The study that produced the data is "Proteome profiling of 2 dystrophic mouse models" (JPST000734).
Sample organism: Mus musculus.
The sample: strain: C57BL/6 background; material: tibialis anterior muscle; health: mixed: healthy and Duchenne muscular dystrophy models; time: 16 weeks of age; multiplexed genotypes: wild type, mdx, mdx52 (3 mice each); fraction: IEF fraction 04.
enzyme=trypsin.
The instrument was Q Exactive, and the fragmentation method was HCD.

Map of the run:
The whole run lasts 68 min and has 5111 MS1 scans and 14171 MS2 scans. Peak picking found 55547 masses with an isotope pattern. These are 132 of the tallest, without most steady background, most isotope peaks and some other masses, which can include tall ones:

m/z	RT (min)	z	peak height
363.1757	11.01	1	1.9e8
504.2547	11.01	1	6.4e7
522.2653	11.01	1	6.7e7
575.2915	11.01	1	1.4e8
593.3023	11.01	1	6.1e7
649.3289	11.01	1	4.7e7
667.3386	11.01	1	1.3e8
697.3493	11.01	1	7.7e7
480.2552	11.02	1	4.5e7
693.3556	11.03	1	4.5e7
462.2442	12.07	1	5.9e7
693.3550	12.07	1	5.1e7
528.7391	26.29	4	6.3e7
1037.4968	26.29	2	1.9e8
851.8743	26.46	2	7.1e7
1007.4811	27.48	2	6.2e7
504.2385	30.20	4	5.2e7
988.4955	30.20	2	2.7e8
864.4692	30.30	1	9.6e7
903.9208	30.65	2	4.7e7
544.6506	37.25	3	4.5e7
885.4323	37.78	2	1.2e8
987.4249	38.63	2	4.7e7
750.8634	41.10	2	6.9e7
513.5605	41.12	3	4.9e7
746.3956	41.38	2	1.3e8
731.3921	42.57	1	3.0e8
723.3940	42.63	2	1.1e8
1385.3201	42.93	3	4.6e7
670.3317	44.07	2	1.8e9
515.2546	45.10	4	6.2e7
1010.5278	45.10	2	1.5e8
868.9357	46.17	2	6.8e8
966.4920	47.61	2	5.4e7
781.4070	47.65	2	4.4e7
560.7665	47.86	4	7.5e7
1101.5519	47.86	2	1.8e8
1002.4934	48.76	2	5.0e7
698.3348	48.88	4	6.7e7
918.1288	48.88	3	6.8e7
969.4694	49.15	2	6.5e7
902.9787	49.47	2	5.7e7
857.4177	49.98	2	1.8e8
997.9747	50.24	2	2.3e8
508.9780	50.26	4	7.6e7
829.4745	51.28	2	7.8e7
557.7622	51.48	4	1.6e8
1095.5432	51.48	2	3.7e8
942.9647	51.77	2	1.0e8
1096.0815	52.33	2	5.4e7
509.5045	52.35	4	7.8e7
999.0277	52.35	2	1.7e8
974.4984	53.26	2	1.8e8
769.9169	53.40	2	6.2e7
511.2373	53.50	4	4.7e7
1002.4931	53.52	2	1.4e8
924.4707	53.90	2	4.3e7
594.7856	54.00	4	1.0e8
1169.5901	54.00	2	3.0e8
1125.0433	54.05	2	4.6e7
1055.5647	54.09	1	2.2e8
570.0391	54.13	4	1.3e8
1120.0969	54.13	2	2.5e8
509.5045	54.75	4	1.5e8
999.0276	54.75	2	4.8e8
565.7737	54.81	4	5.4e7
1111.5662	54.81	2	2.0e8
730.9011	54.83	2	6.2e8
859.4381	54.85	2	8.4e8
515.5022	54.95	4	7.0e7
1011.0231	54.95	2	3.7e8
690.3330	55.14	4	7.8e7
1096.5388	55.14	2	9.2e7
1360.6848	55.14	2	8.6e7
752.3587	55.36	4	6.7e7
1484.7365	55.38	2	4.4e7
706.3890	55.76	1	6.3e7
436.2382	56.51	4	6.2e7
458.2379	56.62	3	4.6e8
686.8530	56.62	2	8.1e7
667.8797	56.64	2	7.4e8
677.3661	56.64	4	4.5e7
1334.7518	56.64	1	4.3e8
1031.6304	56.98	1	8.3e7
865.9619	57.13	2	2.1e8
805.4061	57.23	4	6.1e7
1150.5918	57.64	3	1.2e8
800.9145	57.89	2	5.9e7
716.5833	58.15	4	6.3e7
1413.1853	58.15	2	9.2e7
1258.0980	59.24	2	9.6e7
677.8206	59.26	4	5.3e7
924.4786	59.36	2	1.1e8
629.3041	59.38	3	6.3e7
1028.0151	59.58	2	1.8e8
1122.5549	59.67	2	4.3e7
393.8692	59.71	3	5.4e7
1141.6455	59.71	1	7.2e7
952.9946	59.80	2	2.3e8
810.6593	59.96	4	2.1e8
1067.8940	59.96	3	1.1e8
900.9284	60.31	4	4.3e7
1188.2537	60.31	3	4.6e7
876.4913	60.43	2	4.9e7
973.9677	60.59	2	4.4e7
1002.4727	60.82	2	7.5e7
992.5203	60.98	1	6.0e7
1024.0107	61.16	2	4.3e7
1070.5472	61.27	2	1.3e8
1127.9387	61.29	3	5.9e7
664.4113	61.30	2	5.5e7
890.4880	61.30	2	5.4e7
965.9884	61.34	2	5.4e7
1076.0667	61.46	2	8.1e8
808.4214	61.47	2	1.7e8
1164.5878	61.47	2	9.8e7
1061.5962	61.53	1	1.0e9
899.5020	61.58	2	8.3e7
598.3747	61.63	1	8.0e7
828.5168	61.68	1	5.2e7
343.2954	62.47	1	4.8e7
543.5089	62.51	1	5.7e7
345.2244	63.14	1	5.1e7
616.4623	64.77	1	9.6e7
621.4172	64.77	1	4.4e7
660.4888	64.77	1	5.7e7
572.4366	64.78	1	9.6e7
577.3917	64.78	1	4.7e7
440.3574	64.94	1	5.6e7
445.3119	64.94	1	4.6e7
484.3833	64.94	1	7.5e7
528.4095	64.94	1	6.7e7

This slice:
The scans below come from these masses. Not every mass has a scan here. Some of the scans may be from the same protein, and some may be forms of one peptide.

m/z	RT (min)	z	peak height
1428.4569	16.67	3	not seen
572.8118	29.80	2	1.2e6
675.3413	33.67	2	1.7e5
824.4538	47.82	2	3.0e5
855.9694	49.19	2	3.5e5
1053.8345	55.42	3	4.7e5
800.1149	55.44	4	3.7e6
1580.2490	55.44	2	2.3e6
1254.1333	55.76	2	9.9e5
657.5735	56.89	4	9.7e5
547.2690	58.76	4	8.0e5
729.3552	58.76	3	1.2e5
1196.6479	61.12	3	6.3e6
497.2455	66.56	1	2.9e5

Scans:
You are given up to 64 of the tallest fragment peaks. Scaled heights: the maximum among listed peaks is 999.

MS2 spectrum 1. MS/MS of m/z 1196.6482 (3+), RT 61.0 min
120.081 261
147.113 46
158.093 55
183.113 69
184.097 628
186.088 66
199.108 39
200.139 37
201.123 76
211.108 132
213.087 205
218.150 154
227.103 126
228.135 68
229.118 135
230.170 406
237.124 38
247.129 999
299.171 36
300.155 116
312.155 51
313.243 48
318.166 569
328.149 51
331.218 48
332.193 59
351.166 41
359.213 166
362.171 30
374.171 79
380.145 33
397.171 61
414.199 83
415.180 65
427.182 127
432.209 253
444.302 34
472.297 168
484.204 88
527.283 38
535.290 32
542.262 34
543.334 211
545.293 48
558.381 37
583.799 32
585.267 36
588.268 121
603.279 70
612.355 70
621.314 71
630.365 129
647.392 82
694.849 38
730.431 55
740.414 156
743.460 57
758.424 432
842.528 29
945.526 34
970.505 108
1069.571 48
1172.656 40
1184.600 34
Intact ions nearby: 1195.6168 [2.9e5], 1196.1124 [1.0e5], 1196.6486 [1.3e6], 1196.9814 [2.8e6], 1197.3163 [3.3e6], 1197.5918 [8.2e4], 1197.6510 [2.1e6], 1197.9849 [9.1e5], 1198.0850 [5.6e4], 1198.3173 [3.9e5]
Candidates:
1. [TMT6plex]-ELASQPDVDGFLVGGASLK[Succinyl]PEFVDIINAK[TMT6plex] - weak
Protein: Triosephosphate isomerase (Tpi1, P17751), if the peptide is right
Peaks accounted for:
  120.081 F immonium
  186.088 internal-GGA
  230.170 whole tag
  299.171 internal-INA
  312.155 internal-PDV
  331.218 a1
  359.213 b1
  362.171 internal-FVD
  374.171 internal-PEF
  427.182 internal-PDVD
  444.302 a2
  472.297 b2
  484.204 internal-PDVDG
  543.334 b3
  588.268 internal-PEFVD
  612.355 b4-H2O
  630.365 b4
  730.431 a5
  740.414 b5-H2O
  758.424 b5
  970.505 b7
  1069.571 b8
  1184.600 b9

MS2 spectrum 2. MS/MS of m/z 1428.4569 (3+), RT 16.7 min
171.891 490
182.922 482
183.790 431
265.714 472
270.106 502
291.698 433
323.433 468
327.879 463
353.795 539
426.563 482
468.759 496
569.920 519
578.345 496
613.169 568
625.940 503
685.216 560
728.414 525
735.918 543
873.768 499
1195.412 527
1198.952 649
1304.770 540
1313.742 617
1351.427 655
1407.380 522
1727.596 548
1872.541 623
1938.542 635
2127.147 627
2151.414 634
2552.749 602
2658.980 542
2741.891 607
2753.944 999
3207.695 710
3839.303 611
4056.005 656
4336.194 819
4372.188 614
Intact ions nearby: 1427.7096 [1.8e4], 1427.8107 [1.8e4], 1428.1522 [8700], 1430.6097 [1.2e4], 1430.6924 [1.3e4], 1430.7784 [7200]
Candidates: no peptide assigned

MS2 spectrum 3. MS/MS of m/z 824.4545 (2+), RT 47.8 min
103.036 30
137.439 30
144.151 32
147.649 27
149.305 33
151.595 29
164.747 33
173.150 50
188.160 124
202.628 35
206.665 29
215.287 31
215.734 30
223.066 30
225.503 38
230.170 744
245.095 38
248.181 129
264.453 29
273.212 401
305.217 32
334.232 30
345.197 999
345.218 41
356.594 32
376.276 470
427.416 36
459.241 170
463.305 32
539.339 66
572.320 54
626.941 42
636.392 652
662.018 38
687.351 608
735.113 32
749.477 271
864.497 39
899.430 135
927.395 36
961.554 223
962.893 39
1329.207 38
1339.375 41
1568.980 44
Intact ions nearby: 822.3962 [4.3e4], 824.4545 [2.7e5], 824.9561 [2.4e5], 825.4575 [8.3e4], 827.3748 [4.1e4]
Candidates:
1. [TMT6plex]-N[Deamidated]NLDPDLPYK[TMT6plex] - very strong
Protein: Dehydrogenase/reductase SDR family member 7 (Dhrs7, Q9CXR1)
Peaks accounted for:
  230.170 whole tag
  345.197 b1
  376.276 y1
  459.241 b2
  539.339 y2
  572.320 b3
  636.392 y3
  687.351 b4
  749.477 y4
  864.497 y5
  899.430 b6
  961.554 y6

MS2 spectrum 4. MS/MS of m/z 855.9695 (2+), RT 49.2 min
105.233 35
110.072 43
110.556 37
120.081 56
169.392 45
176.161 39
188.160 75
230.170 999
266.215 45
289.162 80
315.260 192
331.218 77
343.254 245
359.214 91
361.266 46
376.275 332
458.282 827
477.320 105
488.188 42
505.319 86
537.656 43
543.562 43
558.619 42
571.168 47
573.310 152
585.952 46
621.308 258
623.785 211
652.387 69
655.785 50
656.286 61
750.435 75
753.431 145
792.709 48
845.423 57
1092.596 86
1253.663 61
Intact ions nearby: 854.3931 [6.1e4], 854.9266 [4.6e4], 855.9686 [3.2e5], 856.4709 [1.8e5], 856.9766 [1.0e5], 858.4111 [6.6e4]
Candidates:
1. [TMT6plex]-LN[Deamidated]DGSQITFEK[TMT6plex] - very strong
Protein: Apoptosis-inducing factor 1, mitochondrial (Aifm1, Q9Z0X1)
Peaks accounted for:
  120.081 F immonium
  230.170 whole tag
  315.260 a1
  343.254 b1
  376.275 y1
  458.282 b2
  505.319 y2
  573.310 b3
  652.387 y3
  753.431 y4
  845.423 b6
  1253.663 y9

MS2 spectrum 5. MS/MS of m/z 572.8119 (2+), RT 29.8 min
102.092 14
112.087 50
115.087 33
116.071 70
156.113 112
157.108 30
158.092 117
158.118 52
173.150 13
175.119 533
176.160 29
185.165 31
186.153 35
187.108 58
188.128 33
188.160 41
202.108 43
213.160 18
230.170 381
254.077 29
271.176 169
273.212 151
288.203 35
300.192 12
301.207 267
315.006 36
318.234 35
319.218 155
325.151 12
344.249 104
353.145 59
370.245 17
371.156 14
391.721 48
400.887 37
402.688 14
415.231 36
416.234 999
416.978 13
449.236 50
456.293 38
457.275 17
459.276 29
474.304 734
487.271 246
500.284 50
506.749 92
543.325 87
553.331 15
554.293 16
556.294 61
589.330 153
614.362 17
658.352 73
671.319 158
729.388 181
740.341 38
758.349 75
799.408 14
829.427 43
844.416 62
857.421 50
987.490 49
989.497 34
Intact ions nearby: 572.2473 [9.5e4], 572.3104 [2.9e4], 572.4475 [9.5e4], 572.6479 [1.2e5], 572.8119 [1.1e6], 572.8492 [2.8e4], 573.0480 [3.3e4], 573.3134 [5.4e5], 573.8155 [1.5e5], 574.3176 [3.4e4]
Candidates:
1. [TMT6plex]-ADLESPQR - weak
Protein: Krueppel-like factor 13 (Klf13, Q9JJZ6), if the peptide is right
Peaks accounted for:
  112.087 R-NH3 immonium
  157.108 y1-H2O
  158.092 y1-NH3
  175.119 y1
  230.170 whole tag
  273.212 a1
  301.207 b1
  416.234 b2
  729.388 y6
  844.416 y7

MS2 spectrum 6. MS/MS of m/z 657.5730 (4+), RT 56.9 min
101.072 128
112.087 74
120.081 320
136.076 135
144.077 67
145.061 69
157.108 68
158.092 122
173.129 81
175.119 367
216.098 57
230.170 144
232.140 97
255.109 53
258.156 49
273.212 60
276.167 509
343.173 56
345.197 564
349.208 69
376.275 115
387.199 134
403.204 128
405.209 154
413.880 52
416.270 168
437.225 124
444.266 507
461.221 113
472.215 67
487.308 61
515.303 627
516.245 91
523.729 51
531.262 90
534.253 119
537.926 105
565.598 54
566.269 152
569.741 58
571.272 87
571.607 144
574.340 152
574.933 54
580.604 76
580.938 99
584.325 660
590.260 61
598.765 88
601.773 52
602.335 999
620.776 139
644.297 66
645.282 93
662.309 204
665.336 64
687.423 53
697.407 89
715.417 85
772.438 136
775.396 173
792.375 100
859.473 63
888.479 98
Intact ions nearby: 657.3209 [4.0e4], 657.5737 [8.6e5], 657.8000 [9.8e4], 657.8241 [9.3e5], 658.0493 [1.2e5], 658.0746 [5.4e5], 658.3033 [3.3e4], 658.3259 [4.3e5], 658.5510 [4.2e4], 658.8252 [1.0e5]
Candidates:
1. [TMT6plex]-DVASLGSQLQDTQELLQEETR plus a calcium ion in place of two protons (+37.947 Da), site not determined - strong
Protein: Myosin-11 (Myh11, O08638)
Peaks accounted for:
  101.072 Q immonium
  112.087 R-NH3 immonium
  145.061 internal-GS
  157.108 y1-H2O
  158.092 y1-NH3
  175.119 y1
  216.098 internal-SQ
  230.170 whole tag
  258.156 y2-H2O
  276.167 y2
  345.197 b1
  387.199 y3-H2O
  405.209 y3
  416.270 a2
  444.266 b2
  487.308 a3
  515.303 b3
  516.245 y4-H2O
  534.253 y4
  574.340 a4
  584.325 b4-H2O
  602.335 b4
  644.297 y5-H2O
  645.282 y5-NH3
  662.309 y5
  687.423 a5
  697.407 b5-H2O
  715.417 b5
  772.438 b6
  775.396 y6
  859.473 b7
  888.479 y7

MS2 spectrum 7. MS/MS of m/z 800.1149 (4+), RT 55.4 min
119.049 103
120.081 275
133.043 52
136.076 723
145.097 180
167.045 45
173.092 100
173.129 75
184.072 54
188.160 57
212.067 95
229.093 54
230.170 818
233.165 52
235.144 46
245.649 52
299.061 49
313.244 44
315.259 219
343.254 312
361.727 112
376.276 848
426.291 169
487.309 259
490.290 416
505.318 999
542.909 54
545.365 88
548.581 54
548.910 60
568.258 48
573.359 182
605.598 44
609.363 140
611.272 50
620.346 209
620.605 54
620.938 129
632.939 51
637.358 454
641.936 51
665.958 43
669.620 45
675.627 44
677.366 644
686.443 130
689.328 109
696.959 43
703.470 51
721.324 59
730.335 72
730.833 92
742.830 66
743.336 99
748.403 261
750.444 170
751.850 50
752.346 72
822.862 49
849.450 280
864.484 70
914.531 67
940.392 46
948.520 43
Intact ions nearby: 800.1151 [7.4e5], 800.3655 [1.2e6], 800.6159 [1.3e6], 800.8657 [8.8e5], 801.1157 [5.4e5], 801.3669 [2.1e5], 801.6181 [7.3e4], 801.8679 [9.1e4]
Candidates:
1. [TMT6plex]-IM[Oxidation]FINNC[Carbamidomethyl]SLTDDSEYYVTAGDEK[TMT6plex] with a calcium ion in place of two protons (+37.947 Da); the site is not settled - strong
Protein: Myosin-binding protein C, slow-type (Mybpc1, Q6P6L5)
Peaks accounted for:
  120.081 F immonium
  133.043 C(cam) immonium
  136.076 Y immonium
  145.097 internal-TA-CO
  173.092 internal-TA
  229.093 internal-NN
  230.170 whole tag
  315.259 a1
  343.254 b1
  376.276 y1
  426.291 b2-CH4SO
  487.309 y2-H2O
  490.290 b2
  505.318 y2
  573.359 b3-CH4SO
  609.363 a3
  620.346 y3
  637.358 b3
  677.366 y4
  686.443 b4-CH4SO
  721.324 y10²⁺
  748.403 y5
  750.444 b4
  849.450 y6
  864.484 b5
  914.531 b6-CH4SO
  948.520 y7

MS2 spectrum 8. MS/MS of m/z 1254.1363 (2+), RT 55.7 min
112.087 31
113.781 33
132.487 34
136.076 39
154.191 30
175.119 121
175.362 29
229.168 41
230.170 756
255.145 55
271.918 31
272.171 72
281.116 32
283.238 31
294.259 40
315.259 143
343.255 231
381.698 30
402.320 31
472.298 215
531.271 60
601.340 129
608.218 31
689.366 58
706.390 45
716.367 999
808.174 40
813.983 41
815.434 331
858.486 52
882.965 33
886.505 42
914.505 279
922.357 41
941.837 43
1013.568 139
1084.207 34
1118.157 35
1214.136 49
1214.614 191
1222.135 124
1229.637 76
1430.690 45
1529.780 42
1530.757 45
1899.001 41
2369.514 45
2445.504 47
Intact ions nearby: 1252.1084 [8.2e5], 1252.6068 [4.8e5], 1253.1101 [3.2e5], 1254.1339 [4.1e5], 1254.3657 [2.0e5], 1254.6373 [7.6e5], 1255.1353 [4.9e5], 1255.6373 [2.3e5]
Candidates:
1. [TMT6plex]-IEEDVVVTDSGM[Oxidation]ELLTC[Carbamidomethyl]VPR - very strong
Protein: Xaa-Pro dipeptidase (Pepd, Q11136)
Peaks accounted for:
  112.087 R-NH3 immonium
  175.119 y1
  230.170 whole tag
  255.145 y2-NH3
  272.171 y2
  315.259 a1
  343.255 b1
  472.298 b2
  531.271 y4
  601.340 b3
  716.367 b4
  815.434 b5
  858.486 y7
  886.505 a6
  914.505 b6
  1013.568 b7
  1214.614 y11-CH4SO
  1222.135 parent-CH4SO²⁺
  1229.637 b9
  1430.690 y13-CH4SO

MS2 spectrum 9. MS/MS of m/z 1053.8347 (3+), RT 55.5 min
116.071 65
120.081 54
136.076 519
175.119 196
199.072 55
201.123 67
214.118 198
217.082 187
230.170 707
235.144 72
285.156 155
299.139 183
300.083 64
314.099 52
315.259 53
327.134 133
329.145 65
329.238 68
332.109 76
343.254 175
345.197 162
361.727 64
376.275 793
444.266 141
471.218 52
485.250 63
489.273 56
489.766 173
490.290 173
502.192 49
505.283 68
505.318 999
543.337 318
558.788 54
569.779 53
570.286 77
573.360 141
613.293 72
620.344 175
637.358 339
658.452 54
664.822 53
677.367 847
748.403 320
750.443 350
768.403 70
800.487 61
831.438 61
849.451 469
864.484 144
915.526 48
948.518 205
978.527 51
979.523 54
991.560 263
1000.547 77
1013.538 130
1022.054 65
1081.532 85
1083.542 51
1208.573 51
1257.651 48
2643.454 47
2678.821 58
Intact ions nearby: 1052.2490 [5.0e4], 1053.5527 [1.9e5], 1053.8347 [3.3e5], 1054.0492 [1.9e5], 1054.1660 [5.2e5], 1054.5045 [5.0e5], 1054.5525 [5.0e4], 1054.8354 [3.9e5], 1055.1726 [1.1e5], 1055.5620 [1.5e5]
Relative to scan 7, this peptide measures about 37.95 Da lighter. Recurring here: scan 7's b5, y1, y2, y3, y4, y5, y6 and y7.
Candidates:
1. [TMT6plex]-IM[Oxidation]FINNC[Carbamidomethyl]SLTDDSEYYVTAGDEK[TMT6plex] - very strong
Protein: Myosin-binding protein C, slow-type (Mybpc1, Q6P6L5)
Peaks accounted for:
  120.081 F immonium
  136.076 Y immonium
  199.072 internal-TD-H2O
  201.123 internal-SL
  217.082 internal-TD
  230.170 whole tag
  299.139 internal-YY-CO
  314.099 internal-TDD-H2O
  315.259 a1
  327.134 internal-YY
  332.109 internal-TDD
  343.254 b1
  376.275 y1
  490.290 b2
  505.318 y2
  573.360 b3-CH4SO
  620.344 y3
  637.358 b3
  677.367 y4
  748.403 y5
  750.443 b4
  800.487 b5-CH4SO
  831.438 y6-H2O
  849.451 y6
  864.484 b5
  948.518 y7
  978.527 b6
  979.523 b6 isotope
  1208.573 b8-NH3

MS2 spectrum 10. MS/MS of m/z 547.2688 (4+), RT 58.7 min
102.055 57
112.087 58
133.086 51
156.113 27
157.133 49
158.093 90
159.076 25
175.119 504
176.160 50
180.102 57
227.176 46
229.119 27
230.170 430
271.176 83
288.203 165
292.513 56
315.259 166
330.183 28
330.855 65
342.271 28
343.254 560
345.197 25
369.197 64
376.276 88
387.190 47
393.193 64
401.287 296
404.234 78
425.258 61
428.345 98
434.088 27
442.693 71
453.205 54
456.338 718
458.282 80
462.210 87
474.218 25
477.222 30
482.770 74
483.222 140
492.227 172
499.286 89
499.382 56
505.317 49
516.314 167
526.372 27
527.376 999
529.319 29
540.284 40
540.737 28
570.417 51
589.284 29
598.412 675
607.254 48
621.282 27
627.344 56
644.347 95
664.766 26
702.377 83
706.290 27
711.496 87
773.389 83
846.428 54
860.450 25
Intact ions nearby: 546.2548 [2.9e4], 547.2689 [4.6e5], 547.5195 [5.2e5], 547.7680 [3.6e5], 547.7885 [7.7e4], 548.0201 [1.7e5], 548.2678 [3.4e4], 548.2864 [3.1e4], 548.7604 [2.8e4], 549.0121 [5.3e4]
Candidates:
1. [TMT6plex]-LLAALM[Oxidation]DDDVGSGEDLLR with a calcium ion in place of two protons (+37.947 Da); the site is not settled - strong
Protein: Talin-2 (Tln2, Q71LX4)
Peaks accounted for:
  102.055 E immonium
  112.087 R-NH3 immonium
  158.093 y1-NH3
  175.119 y1
  227.176 internal-LL
  229.119 internal-DL
  230.170 whole tag
  271.176 y2-NH3
  288.203 y2
  315.259 a1
  343.254 b1
  401.287 y3
  428.345 a2
  456.338 b2
  499.286 y4-NH3
  499.382 a3
  516.314 y4
  527.376 b3
  540.737 y10-H2O²⁺
  570.417 a4
  598.412 b4
  607.254 y11²⁺
  627.344 y5-H2O
  664.766 y12²⁺
  702.377 y6
  711.496 b5
  846.428 y8

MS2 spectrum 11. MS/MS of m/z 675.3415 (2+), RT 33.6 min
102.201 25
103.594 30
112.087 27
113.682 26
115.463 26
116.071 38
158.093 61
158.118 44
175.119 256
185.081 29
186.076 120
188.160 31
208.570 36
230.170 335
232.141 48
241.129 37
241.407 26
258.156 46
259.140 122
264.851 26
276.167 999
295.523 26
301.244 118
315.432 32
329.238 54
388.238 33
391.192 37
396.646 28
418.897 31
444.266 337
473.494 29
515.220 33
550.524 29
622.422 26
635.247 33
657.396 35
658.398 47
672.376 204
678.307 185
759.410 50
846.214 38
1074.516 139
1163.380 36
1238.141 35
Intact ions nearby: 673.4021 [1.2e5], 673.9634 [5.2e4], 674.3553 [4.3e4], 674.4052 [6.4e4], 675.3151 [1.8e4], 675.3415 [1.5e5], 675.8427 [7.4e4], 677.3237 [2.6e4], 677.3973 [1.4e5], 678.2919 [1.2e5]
Candidates:
1. [TMT6plex]-VDLDSAEDTR - very strong
Protein: DENN domain-containing protein 4C (Dennd4c, A6H8H2)
Peaks accounted for:
  112.087 R-NH3 immonium
  158.093 y1-NH3
  175.119 y1
  230.170 whole tag
  258.156 y2-H2O
  259.140 y2-NH3
  276.167 y2
  301.244 a1
  329.238 b1
  391.192 y3
  444.266 b2
  672.376 b4
  678.307 y6
  759.410 b5
  1074.516 b8

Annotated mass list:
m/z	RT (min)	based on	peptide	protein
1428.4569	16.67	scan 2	not assigned	-
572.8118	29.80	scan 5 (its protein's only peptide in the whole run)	[TMT6plex]-ADLESPQR (only a guess)	Klf13, if the peptide is right (rests on one peptide)
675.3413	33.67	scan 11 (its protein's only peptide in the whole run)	[TMT6plex]-VDLDSAEDTR	Dennd4c (rests on one peptide)
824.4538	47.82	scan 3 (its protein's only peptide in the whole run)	[TMT6plex]-N[Deamidated]NLDPDLPYK[TMT6plex]	Dhrs7 (rests on one peptide)
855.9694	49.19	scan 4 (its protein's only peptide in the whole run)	[TMT6plex]-LN[Deamidated]DGSQITFEK[TMT6plex]	Aifm1 (rests on one peptide)
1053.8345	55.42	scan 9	[TMT6plex]-IM[Oxidation]FINNC[Carbamidomethyl]SLTDDSEYYVTAGDEK[TMT6plex]	Mybpc1
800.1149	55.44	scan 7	[TMT6plex]-IM[Oxidation]FINNC[Carbamidomethyl]SLTDDSEYYVTAGDEK[TMT6plex] + a calcium ion in place of two protons (+37.947 Da) (site open)	Mybpc1
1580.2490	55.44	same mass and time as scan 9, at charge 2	[TMT6plex]-IM[Oxidation]FINNC[Carbamidomethyl]SLTDDSEYYVTAGDEK[TMT6plex]	Mybpc1
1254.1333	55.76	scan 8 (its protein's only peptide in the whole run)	[TMT6plex]-IEEDVVVTDSGM[Oxidation]ELLTC[Carbamidomethyl]VPR	Pepd (rests on one peptide)
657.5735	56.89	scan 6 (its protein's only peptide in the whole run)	[TMT6plex]-DVASLGSQLQDTQELLQEETR, carrying a calcium ion in place of two protons (+37.947 Da) at an undetermined site	Myh11 (rests on one peptide)
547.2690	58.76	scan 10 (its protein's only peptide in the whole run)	[TMT6plex]-LLAALM[Oxidation]DDDVGSGEDLLR plus a calcium ion in place of two protons (+37.947 Da), site not determined	Tln2 (rests on one peptide)
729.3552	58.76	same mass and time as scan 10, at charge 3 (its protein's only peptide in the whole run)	[TMT6plex]-LLAALM[Oxidation]DDDVGSGEDLLR and a calcium ion in place of two protons (+37.947 Da), position not fixed by the fragments	Tln2 (rests on one peptide)
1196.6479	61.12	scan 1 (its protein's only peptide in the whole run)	[TMT6plex]-ELASQPDVDGFLVGGASLK[Succinyl]PEFVDIINAK[TMT6plex] (only a guess)	Tpi1, if the peptide is right (rests on one peptide)
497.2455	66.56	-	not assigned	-